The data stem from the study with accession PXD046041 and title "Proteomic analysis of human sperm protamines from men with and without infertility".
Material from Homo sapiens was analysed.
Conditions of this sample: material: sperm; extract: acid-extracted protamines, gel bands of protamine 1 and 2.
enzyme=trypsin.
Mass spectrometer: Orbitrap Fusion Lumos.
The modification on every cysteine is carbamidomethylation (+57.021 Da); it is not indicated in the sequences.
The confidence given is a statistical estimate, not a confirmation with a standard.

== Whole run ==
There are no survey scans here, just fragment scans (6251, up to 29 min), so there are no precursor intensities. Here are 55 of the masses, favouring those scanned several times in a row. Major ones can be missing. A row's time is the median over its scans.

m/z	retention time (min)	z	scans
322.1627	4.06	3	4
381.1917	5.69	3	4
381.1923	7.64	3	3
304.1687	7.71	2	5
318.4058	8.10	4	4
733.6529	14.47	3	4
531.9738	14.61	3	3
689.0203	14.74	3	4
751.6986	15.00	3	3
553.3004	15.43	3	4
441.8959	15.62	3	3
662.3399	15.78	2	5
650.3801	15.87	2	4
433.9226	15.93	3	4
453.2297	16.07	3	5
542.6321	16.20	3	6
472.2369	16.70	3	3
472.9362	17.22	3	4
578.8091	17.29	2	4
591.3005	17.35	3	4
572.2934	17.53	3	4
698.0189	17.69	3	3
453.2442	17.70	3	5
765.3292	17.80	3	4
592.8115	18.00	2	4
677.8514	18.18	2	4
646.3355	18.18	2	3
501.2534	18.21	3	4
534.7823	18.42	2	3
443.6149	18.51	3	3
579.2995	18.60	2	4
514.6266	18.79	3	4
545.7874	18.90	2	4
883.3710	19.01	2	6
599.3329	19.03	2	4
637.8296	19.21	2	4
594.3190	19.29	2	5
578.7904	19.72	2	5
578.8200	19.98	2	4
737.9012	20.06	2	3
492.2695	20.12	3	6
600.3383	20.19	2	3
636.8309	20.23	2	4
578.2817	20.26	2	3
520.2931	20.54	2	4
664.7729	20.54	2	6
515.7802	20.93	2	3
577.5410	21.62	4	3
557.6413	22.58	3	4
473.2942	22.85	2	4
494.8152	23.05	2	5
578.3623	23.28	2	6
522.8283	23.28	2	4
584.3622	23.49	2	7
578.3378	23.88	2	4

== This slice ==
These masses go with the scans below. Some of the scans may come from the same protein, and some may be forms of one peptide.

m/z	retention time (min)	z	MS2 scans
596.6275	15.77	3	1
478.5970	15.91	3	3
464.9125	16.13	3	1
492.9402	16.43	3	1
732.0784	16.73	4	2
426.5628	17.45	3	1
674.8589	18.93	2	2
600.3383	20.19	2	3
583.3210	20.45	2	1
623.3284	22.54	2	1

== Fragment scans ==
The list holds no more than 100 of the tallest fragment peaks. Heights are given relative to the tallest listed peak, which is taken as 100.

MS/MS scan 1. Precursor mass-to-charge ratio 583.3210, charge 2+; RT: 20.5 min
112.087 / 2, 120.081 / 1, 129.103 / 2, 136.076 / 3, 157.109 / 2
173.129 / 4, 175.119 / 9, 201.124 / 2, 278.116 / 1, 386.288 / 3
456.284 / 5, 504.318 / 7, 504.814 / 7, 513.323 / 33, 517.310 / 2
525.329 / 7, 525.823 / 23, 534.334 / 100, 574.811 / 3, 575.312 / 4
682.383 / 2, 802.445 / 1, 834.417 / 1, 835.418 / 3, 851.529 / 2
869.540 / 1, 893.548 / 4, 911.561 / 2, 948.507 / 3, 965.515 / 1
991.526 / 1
Peptide matches:
#1 SLYNLGGNKSI (confidence 55%)
#2 other (confidence 45%)
Source protein: Keratin, type II cytoskeletal 3 (KRT3, P12035) (or a close relative), a common contaminant, if the peptide is right
Identified fragments: 575.312 [y6]; 173.129 [a2]; 136.076 [immonium Y]; 574.811 [prec-NH3(2+)]; 201.124 [b2]; 965.515 [y9]; 802.445 [y8]

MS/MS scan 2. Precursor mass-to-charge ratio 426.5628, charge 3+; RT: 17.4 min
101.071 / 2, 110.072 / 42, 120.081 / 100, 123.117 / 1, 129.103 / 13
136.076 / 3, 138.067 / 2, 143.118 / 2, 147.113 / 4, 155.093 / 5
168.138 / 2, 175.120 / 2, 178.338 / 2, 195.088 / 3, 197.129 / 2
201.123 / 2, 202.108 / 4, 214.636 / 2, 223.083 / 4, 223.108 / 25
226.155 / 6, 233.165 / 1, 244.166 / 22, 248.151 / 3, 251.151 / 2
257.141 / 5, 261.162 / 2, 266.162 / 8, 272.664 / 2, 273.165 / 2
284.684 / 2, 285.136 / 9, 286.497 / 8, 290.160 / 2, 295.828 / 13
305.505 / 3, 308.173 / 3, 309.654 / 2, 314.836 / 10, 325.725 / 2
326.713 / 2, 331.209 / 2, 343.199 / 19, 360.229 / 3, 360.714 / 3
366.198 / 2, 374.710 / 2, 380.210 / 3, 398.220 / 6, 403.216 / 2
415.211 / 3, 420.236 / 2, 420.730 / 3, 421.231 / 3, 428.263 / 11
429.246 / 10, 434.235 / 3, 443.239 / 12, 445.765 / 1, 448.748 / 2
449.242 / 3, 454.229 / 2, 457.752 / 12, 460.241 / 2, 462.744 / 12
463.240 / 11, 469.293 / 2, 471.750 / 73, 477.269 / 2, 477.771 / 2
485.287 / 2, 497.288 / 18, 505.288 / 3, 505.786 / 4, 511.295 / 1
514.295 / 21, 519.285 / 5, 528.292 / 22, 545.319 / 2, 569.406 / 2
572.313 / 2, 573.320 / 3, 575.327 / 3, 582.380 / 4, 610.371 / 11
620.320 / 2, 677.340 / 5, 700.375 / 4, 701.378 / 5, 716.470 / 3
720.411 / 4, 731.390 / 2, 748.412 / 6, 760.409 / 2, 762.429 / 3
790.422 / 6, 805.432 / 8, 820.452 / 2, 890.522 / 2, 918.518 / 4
Peptide matches:
#1 HKTGPNLHGLFG (confidence 40%)
#2 other (confidence 60%)
Source protein: Cytochrome c (CYCS, P99999), if the peptide is right
Identified fragments: 120.081 [immonium F]; 471.750 [b9(2+)]; 110.072 [immonium H]; 223.108 [y2]; 528.292 [b10(2+)]; 462.744 [b9-H2O(2+)]; 443.239 [b8(2+)]; 463.240 [b9-NH3(2+)]; 266.162 [b2]; 748.412 [b7]; 519.285 [b10-H2O(2+)]; 434.235 [b8-H2O(2+)]; 195.088 [internal HG]; 248.151 [b2-H2O]; 308.173 [internal LHG]; 261.162 [internal LF]; 366.198 [b7-NH3(2+)]; 374.710 [b7(2+)]; 251.151 [internal LH]; 309.654 [b6-NH3(2+)]; 731.390 [b7-NH3]; 233.165 [internal LF-CO]

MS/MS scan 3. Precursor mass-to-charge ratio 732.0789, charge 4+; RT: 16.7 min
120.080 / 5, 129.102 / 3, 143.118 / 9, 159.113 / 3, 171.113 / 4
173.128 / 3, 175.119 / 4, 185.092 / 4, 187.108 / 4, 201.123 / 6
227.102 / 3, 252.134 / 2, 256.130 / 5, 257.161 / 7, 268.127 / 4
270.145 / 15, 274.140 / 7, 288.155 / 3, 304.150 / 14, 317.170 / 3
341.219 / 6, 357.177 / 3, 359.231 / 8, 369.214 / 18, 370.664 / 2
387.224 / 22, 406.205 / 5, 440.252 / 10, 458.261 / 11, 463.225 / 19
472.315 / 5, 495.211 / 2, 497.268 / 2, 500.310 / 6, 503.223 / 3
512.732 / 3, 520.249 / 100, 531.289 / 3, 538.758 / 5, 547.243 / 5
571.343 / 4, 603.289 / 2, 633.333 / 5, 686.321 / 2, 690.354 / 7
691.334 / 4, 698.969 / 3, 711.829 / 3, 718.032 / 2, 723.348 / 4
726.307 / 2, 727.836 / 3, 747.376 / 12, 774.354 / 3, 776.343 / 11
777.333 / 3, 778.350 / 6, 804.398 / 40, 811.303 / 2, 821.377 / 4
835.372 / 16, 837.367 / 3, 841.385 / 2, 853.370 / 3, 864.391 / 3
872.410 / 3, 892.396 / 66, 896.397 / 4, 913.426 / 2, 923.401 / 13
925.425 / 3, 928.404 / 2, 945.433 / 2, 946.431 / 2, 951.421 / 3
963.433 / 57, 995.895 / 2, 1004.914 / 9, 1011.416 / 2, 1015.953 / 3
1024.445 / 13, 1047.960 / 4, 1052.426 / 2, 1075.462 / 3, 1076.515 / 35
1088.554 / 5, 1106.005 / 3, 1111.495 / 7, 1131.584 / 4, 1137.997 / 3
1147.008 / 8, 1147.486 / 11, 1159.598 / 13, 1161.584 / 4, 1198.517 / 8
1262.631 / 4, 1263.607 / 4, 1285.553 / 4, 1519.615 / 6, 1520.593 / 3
Peptide matches:
#1 (+42.01)-TTCSRQFTSSSSM(+15.99)KGSCGIGGGIGGGSSR (confidence 99%)
Source protein: Keratin, type I cytoskeletal 14 (KRT14, P02533) (or a close relative), a common contaminant
Identified fragments: 520.249 [y6]; 804.398 [y10]; 463.225 [y5]; 923.401 [b7]; 1024.445 [b8]; 747.376 [y9]; 776.343 [b6]; 1004.914 [b18(2+)]; 1198.517 [b10]; 1111.495 [b9]; 690.354 [y8]; 1519.615 [b13]; 120.080 [immonium F]; 547.243 [b9-H2O(2+)]; 406.205 [y4]; 633.333 [y7]; 175.119 [y1]; 896.397 [b16(2+)]; 1285.553 [b11]; 317.170 [y7(2+)]; 1137.997 [b22-H2O(2+)]; 512.732 [b8(2+)]; 951.421 [y21(2+)]; 503.223 [y6-NH3]; 227.102 [b2-H2O]; 864.391 [y19(2+)]; 995.895 [b18-H2O(2+)]

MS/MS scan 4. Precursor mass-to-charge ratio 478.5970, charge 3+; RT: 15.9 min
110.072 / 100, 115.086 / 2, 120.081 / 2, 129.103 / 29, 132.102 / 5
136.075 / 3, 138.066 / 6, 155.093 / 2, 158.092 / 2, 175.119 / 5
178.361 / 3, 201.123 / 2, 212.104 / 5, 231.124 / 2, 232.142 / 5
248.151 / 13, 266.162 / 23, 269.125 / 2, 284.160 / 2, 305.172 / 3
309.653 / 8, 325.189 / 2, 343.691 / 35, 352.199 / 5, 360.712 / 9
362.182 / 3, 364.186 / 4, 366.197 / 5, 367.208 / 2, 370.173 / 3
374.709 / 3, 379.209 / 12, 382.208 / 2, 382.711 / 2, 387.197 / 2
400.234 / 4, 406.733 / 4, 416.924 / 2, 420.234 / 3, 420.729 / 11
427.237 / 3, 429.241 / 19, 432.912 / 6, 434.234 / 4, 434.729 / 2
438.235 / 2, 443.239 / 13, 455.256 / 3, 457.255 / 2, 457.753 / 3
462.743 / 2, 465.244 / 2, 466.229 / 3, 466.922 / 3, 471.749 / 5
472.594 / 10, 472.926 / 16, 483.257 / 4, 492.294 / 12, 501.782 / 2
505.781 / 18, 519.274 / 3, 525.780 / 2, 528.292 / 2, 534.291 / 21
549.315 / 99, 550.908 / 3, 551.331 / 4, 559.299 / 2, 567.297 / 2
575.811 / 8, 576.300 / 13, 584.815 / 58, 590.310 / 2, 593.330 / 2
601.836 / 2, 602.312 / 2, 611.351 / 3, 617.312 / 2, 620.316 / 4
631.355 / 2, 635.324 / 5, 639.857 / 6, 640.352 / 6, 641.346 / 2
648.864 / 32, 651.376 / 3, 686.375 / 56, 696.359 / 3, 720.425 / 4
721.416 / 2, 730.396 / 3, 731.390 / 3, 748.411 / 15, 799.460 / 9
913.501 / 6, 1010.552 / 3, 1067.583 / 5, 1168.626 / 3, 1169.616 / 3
Peptide matches:
#1 HKTGPNLHGLFGR (confidence 99%)
Source protein: Cytochrome c (CYCS, P99999)
Identified fragments: 110.072 [immonium H]; 549.315 [y5]; 584.815 [y11(2+)]; 686.375 [y6]; 343.691 [y6(2+)]; 648.864 [y12(2+)]; 266.162 [b2]; 534.291 [y10(2+)]; 505.781 [y9(2+)]; 472.926 [prec-NH3(3+)]; 748.411 [b7]; 443.239 [b8(2+)]; 576.300 [y11-NH3(2+)]; 248.151 [b2-H2O]; 379.209 [y3]; 492.294 [y4]; 472.594 [prec-H2O(3+)]; 799.460 [y7]; 575.811 [y11-H2O(2+)]; 309.653 [b6-NH3(2+)]; 640.352 [y12-NH3(2+)]; 639.857 [y12-H2O(2+)]; 913.501 [y8]; 432.912 [y12(3+)]; 635.324 [b6]; 175.119 [y1]; 212.104 [internal PN]; 232.142 [y2]; 366.197 [b7-NH3(2+)]; 1067.583 [y10]; 471.749 [b9(2+)]; 434.234 [b8-H2O(2+)]; 400.234 [y7(2+)]; 730.396 [b7-H2O]; 731.390 [b7-NH3]; 1010.552 [y9]; 362.182 [y3-NH3]; 374.709 [b7(2+)]; 1168.626 [y11]; 370.173 [internal TGPN]; 434.729 [b8-NH3(2+)]; 120.081 [immonium F]; 382.208 [internal GPNL]; 158.092 [y1-NH3]; 528.292 [b10(2+)]; 269.125 [internal GPN]; 462.743 [b9-H2O(2+)]; 457.255 [y8(2+)]; 367.208 [b3]; 325.189 [internal PNL]; 617.312 [b6-H2O]; 525.780 [y10-NH3(2+)]

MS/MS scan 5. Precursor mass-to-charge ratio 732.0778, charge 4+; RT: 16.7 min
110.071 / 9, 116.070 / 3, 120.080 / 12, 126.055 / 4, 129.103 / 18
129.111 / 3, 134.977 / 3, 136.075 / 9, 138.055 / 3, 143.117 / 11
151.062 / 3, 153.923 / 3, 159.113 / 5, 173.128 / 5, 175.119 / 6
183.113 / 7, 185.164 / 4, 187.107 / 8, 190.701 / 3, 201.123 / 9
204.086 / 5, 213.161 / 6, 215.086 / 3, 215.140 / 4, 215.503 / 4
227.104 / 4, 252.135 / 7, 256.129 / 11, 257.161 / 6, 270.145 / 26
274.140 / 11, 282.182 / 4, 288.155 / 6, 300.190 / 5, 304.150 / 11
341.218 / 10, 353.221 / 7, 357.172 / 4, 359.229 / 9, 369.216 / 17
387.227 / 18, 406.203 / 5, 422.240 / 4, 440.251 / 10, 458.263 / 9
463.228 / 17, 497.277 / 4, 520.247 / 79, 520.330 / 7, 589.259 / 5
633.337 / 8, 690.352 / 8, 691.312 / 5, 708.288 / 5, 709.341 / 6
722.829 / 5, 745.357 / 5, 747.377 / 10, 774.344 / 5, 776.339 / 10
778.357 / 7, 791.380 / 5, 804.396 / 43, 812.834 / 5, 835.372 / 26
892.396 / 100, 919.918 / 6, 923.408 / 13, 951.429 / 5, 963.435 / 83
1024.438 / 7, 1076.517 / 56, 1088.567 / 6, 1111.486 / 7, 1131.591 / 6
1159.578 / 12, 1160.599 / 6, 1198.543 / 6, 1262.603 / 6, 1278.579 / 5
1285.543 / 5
The same precursor as scan 3 and at about the same time. Recurring here: that scan's y4, y5, y6, y7, y8, y9, y10 and y21(2+).
Peptide matches:
#1 (+42.01)-TTCSRQFTSSSSM(+15.99)KGSCGIGGGIGGGSSR (confidence 99%)
Source protein: Keratin, type I cytoskeletal 14 (KRT14, P02533) (or a close relative), a common contaminant
Identified fragments: 520.247 [y6]; 804.396 [y10]; 463.228 [y5]; 923.408 [b7]; 120.080 [immonium F]; 776.339 [b6]; 747.377 [y9]; 690.352 [y8]; 633.337 [y7]; 1024.438 [b8]; 1111.486 [b9]; 175.119 [y1]; 406.203 [y4]; 1285.543 [b11]; 1278.579 [y15]; 951.429 [y21(2+)]; 227.104 [b2-H2O]; 116.070 [a1]

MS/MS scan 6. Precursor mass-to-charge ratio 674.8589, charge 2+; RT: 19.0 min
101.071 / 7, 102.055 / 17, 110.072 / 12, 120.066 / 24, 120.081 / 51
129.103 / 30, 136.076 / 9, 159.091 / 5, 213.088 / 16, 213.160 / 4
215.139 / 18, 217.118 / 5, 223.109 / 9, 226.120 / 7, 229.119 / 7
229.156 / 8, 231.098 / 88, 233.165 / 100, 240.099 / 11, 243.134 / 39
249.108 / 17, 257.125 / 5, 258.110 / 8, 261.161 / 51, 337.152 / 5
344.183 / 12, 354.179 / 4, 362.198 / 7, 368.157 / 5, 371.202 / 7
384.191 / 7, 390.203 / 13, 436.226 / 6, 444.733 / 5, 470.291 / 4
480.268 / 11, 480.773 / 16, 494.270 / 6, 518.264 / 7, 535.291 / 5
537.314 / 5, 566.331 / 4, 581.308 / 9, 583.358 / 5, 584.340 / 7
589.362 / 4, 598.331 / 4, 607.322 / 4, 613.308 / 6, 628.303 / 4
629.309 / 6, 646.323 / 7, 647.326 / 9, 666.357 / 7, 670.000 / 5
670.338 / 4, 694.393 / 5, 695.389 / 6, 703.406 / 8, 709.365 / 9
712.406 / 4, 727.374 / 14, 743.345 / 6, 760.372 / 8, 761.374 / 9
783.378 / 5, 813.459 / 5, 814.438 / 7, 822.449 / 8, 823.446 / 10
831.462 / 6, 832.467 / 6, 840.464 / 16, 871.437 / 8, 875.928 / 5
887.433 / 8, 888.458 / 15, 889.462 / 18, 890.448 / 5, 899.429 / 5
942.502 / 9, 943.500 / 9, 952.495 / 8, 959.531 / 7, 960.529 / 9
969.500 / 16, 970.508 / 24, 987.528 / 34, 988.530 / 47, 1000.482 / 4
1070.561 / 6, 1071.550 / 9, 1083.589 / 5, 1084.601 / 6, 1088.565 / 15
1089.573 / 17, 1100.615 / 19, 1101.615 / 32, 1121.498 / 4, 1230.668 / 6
Peptide matches:
#1 FLEQQNKVLET (confidence 99%)
Source protein: Keratin, type II cytoskeletal 6A (KRT6A, P02538) (or a close relative), a common contaminant
Identified fragments: 233.165 [a2]; 231.098 [y2-H2O]; 120.081 [immonium F]; 261.161 [b2]; 243.134 [internal LE]; 987.528 [b8]; 120.066 [y1]; 970.508 [b8-NH3]; 1100.615 [b9]; 215.139 [internal LE-CO]; 1089.573 [y9 iso1]; 249.108 [y2]; 102.055 [y1-H2O]; 969.500 [b8-H2O]; 888.458 [b7]; 1088.565 [y9]; 390.203 [b3]; 344.183 [y3-H2O]; 240.099 [internal EQ-H2O]; 480.268 [y8(2+)]; 1071.550 [y9-NH3]; 943.500 [y8-NH3 iso1]; 942.502 [y8-NH3]; 258.110 [internal EQ]; 760.372 [b6]; 703.406 [y6]; 871.437 [b7-NH3]; 646.323 [b5]; 814.438 [y7-NH3]; 666.357 [prec-NH3(2+)]; 518.264 [b4]; 959.531 [y8]; 362.198 [y3]; 101.071 [immonium Q]; 1084.601 [b9-NH3 iso1]; 1070.561 [y9-H2O]; 494.270 [b8(2+)]; 743.345 [b6-NH3]; 436.226 [b7-NH3(2+)]; 831.462 [y7]; 444.733 [b7(2+)]; 257.125 [internal QQ]; 1083.589 [b9-NH3]; 813.459 [y7-H2O]; 213.160 [internal VL]; 589.362 [y5]; 628.303 [b5-H2O]

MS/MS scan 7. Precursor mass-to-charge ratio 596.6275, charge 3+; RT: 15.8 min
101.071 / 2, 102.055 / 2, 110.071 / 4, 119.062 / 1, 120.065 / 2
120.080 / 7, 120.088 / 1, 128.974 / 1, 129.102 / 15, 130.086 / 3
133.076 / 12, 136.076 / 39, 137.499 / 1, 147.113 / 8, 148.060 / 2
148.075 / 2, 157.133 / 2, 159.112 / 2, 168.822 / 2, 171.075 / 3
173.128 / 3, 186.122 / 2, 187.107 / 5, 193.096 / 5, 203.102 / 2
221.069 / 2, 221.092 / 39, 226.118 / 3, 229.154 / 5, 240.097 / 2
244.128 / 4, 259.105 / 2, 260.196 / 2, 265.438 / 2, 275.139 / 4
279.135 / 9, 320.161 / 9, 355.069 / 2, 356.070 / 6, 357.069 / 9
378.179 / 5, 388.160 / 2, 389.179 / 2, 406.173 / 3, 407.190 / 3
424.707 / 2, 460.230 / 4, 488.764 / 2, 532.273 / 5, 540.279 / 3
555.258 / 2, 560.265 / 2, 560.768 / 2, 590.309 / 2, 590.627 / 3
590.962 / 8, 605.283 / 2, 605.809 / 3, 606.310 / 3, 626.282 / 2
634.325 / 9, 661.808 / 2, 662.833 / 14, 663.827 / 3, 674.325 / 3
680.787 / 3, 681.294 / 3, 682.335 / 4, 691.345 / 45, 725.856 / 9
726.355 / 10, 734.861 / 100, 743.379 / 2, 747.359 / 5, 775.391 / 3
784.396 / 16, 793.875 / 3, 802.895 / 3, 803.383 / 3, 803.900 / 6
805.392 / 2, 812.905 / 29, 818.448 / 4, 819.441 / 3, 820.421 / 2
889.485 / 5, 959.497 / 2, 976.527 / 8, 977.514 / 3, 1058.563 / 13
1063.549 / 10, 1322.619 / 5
Peptide matches:
#1 YGVSGGGFSSASNRGGSIK (confidence 99%)
Source protein: Keratin, type II cytoskeletal 3 (KRT3, P12035) (or a close relative), a common contaminant
Identified fragments: 734.861 [y16(2+)]; 691.345 [y15(2+)]; 136.076 [immonium Y]; 221.092 [b2]; 812.905 [y18(2+)]; 784.396 [y17(2+)]; 129.102 [y1-H2O]; 662.833 [y14(2+)]; 726.355 [y16-NH3(2+)]; 1063.549 [y11]; 320.161 [b3]; 725.856 [y16-H2O(2+)]; 634.325 [y13(2+)]; 976.527 [y10]; 147.113 [y1]; 120.080 [immonium F]; 803.900 [y18-H2O(2+)]; 193.096 [a2]; 532.273 [y11(2+)]; 187.107 [internal VS]; 889.485 [y9]; 818.448 [y8]; 244.128 [internal GVS]; 682.335 [y15-H2O(2+)]; 775.391 [y17-H2O(2+)]; 606.310 [y12(2+) iso1]; 226.118 [internal GVS-H2O]; 605.809 [y12(2+)]; 130.086 [y1-NH3]; 407.190 [b4]; 590.627 [prec-H2O(3+)]; 260.196 [y2]; 488.764 [y10(2+)]; 159.112 [internal VS-CO]; 959.497 [y10-NH3]; 259.105 [internal SGGG]; 389.179 [b4-H2O]

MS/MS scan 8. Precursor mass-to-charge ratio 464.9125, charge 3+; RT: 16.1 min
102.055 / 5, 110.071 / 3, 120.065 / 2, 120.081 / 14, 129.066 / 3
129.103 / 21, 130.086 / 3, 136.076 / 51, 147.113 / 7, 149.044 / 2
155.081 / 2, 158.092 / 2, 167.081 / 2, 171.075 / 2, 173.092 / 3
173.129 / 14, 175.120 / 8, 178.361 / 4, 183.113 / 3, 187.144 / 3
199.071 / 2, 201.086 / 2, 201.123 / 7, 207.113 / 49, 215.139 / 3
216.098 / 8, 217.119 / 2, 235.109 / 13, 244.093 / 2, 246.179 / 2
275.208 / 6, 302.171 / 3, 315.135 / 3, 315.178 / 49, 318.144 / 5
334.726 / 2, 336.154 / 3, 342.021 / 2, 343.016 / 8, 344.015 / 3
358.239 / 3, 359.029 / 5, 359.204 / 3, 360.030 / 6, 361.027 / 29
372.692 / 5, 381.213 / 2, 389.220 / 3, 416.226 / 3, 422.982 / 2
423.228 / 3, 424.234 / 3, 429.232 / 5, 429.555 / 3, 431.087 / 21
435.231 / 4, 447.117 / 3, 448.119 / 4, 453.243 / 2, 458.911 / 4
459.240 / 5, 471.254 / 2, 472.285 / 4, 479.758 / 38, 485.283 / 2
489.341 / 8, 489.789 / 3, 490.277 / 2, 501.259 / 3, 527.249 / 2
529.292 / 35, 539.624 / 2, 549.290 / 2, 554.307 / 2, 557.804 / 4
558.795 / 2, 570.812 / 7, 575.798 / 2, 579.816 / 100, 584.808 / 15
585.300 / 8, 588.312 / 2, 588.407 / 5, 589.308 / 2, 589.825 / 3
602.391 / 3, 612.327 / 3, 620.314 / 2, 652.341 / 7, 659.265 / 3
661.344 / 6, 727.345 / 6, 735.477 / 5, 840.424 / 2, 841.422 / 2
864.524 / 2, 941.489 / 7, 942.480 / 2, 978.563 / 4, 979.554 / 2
Peptide matches:
#1 AYTVTLDGRGPSR (confidence 99%)
Source protein: Flavin reductase (NADPH) (BLVRB, P30043)
Identified fragments: 579.816 [y11(2+)]; 136.076 [immonium Y]; 315.178 [y6(2+)]; 207.113 [a2]; 479.758 [y9(2+)]; 529.292 [y10(2+)]; 173.129 [internal TV-CO]; 235.109 [b2]; 175.120 [y1]; 570.812 [y11-H2O(2+)]; 201.123 [internal TV]; 941.489 [y9-NH3]; 652.341 [y12-H2O(2+)]; 661.344 [y12(2+)]; 727.345 [y7-NH3]; 459.240 [prec-NH3(3+)]; 318.144 [b3-H2O]; 429.232 [y8(2+)]; 372.692 [y7(2+)]; 458.911 [prec-H2O(3+)]; 187.144 [internal TL-CO]; 416.226 [y4]; 336.154 [b3]; 359.204 [y3]; 215.139 [internal TL]; 612.327 [y6-NH3]; 183.113 [internal TV-H2O]; 302.171 [internal TVT]; 155.081 [internal GP]; 158.092 [y1-NH3]

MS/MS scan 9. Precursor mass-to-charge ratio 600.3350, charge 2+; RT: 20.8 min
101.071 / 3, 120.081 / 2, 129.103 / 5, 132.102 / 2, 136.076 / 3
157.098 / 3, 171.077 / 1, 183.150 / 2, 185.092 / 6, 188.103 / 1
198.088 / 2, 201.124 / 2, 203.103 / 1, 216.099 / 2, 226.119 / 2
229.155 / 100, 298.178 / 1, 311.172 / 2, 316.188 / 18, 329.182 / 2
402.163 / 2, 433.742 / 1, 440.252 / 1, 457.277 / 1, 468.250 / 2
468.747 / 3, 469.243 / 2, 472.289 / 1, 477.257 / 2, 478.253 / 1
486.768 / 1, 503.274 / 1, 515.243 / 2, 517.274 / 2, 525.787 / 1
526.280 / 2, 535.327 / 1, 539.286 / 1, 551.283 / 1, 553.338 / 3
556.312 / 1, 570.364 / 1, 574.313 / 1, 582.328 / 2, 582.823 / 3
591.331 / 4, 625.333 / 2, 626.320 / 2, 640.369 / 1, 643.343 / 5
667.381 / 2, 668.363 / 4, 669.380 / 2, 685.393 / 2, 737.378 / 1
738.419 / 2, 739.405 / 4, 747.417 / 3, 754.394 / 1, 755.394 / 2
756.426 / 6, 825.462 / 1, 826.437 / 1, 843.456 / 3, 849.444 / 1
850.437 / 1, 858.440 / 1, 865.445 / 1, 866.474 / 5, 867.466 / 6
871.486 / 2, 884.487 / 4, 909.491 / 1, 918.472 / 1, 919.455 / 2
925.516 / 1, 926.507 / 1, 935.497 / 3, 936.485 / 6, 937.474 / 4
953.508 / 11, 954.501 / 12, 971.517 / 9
Peptide matches:
#1 QSLKLDAQSPL (confidence 99%)
Source protein: Sperm acrosome developmental regulator (SPACDR, Q8IZ16)
Identified fragments: 229.155 [y2]; 316.188 [y3]; 954.501 [b9-NH3]; 953.508 [b9-H2O]; 971.517 [b9]; 185.092 [internal SP]; 756.426 [b7]; 867.466 [b8-NH3]; 866.474 [b8-H2O]; 591.331 [prec-H2O(2+)]; 668.363 [b6-NH3]; 739.405 [b7-NH3]; 884.487 [b8]; 157.098 [internal SP-CO]; 101.071 [a1]; 553.338 [b5-NH3]; 216.099 [b2]; 738.419 [b7-H2O]; 477.257 [b9-H2O(2+)]; 667.381 [b6-H2O]; 526.280 [b10-NH3(2+)]; 329.182 [b3]; 132.102 [y1]; 685.393 [b6]; 311.172 [b3-H2O]; 402.163 [internal DAQS]; 198.088 [b2-H2O]; 871.486 [y8]; 201.124 [internal SL]; 298.178 [y3-H2O]; 188.103 [a2]; 525.787 [b10-H2O(2+)]; 440.252 [b4-NH3]; 433.742 [b8-H2O(2+)]; 570.364 [b5]; 457.277 [b4]

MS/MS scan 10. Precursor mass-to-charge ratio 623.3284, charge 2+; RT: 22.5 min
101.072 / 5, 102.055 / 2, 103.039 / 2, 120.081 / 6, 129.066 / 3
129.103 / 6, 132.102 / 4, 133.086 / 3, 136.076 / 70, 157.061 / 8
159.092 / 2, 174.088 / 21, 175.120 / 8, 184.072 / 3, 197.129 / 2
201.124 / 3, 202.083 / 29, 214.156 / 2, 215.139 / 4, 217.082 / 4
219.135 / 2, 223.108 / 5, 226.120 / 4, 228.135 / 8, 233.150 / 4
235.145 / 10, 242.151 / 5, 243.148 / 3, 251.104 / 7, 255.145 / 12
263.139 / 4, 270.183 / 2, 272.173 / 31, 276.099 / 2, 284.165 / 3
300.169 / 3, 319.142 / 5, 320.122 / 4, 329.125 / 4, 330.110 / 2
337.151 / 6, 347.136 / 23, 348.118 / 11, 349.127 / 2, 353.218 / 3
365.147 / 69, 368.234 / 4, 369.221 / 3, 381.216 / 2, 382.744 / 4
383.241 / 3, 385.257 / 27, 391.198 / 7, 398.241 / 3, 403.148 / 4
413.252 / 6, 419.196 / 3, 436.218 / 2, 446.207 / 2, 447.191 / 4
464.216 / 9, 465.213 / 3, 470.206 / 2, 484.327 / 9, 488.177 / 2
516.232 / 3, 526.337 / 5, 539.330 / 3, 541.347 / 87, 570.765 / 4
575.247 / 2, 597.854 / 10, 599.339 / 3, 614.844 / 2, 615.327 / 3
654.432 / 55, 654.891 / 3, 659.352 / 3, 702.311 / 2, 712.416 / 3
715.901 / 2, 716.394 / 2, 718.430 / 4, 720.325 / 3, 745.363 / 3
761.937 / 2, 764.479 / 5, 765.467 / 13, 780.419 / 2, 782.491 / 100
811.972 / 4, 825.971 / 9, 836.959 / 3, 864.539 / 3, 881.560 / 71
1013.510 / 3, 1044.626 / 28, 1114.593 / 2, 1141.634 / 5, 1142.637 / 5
Peptide matches:
#1 NKGIIWGEDTL (confidence 80%)
#2 other (confidence 20%)
Source protein: Cytochrome c (CYCS, P99999), if the peptide is right
Identified fragments: 272.173 [a3]; 385.257 [a4]; 413.252 [b4]; 526.337 [b5]; 132.102 [y1]; 233.150 [y2]; 215.139 [y2-H2O]; 226.120 [b2-NH3]; 1013.510 [b9]; 243.148 [b2]; 712.416 [b6]; 516.232 [y5-H2O]; 720.325 [y6]; 300.169 [b3]; 159.092 [immonium W]; 1114.593 [y10-NH3]; 102.055 [immonium E]; 702.311 [y6-H2O]

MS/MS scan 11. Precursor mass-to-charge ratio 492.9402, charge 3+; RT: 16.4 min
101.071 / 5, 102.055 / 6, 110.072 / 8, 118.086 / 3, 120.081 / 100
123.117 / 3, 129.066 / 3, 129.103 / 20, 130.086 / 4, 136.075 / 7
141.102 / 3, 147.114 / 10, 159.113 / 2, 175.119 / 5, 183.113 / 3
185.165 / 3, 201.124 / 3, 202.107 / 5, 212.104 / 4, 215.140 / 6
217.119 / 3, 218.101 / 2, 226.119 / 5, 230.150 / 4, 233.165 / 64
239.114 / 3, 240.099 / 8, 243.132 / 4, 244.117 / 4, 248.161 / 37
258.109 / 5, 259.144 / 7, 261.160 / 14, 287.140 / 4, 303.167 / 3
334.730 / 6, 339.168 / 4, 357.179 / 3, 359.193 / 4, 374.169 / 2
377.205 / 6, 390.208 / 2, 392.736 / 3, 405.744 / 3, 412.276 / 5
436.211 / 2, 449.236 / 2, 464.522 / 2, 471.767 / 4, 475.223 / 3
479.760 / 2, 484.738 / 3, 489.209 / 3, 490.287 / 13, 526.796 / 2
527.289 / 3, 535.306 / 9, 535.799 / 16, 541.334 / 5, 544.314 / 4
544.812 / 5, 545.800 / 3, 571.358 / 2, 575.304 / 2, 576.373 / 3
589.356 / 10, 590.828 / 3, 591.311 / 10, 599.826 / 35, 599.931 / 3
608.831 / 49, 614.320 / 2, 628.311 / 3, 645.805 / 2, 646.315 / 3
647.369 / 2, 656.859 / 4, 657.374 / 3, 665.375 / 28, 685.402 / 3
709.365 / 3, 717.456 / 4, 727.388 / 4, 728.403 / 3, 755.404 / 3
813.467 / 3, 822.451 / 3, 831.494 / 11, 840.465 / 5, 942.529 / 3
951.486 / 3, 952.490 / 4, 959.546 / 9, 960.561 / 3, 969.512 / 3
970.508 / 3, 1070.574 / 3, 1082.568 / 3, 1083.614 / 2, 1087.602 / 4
Against scan 6, the neutral mass is about 128.10 Da heavier. Shared peaks include that scan's b2, b3 and b5. Shifted by that mass: that scan's y1 to 248.161 (y2 here), y2 to 377.205 (y3 here), y3 to 490.287 (y4 here), y5 to 717.456 (y6 here), y6 to 831.494 (y7 here).
Peptide matches:
#1 FLEQQNKVLETK (confidence 99%)
Source protein: Keratin, type II cytoskeletal 6A (KRT6A, P02538) (or a close relative), a common contaminant
Identified fragments: 120.081 [immonium F]; 233.165 [a2]; 608.831 [y10(2+)]; 248.161 [y2]; 599.826 [y10-H2O(2+)]; 665.375 [y11(2+)]; 129.103 [y1-H2O]; 535.799 [y9-NH3(2+)]; 261.160 [b2]; 490.287 [y4]; 831.494 [y7]; 147.114 [y1]; 589.356 [y5]; 959.546 [y8]; 535.306 [y9-H2O(2+)]; 240.099 [internal EQ-H2O]; 215.140 [internal LE-CO]; 102.055 [immonium E]; 377.205 [y3]; 258.109 [internal EQ]; 101.071 [immonium Q]; 1087.602 [y9]; 717.456 [y6]; 471.767 [y8-NH3(2+)]; 359.193 [y3-H2O]; 230.150 [y2-H2O]; 130.086 [y1-NH3]; 544.314 [y9(2+)]; 656.859 [b11-H2O(2+)]; 243.132 [internal LE]; 942.529 [y8-NH3]; 969.512 [b8-H2O]; 970.508 [b8-NH3]; 1070.574 [y9-NH3]; 646.315 [b5]; 813.467 [y7-H2O]; 628.311 [b5-H2O]; 436.211 [b7-NH3(2+)]; 390.208 [b3]

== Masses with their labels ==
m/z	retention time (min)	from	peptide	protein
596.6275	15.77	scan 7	YGVSGGGFSSASNRGGSIK	KRT3 (or a close relative), a contaminant
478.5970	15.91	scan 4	HKTGPNLHGLFGR	CYCS
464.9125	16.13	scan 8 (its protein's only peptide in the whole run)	AYTVTLDGRGPSR	BLVRB (rests on one peptide)
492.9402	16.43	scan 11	FLEQQNKVLETK	KRT6A (or a close relative), a contaminant
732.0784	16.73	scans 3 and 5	(+42.01)-TTCSRQFTSSSSM(+15.99)KGSCGIGGGIGGGSSR	KRT14 (or a close relative), a contaminant
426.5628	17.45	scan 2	HKTGPNLHGLFG (only a guess)	CYCS, if the peptide is right
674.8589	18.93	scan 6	FLEQQNKVLET	KRT6A (or a close relative), a contaminant
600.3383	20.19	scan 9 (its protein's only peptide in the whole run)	QSLKLDAQSPL	SPACDR (rests on one peptide)
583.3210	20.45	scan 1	SLYNLGGNKSI (uncertain)	KRT3 (or a close relative), a contaminant, if the peptide is right
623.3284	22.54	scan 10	NKGIIWGEDTL (uncertain)	CYCS, if the peptide is right

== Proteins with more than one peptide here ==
- Scans 6 and 11: 2 peptides of Keratin, type II cytoskeletal 6A (KRT6A, P02538), a common contaminant. These scans cover residues 183-194 of its 564 residues. Each could also come from a close relative.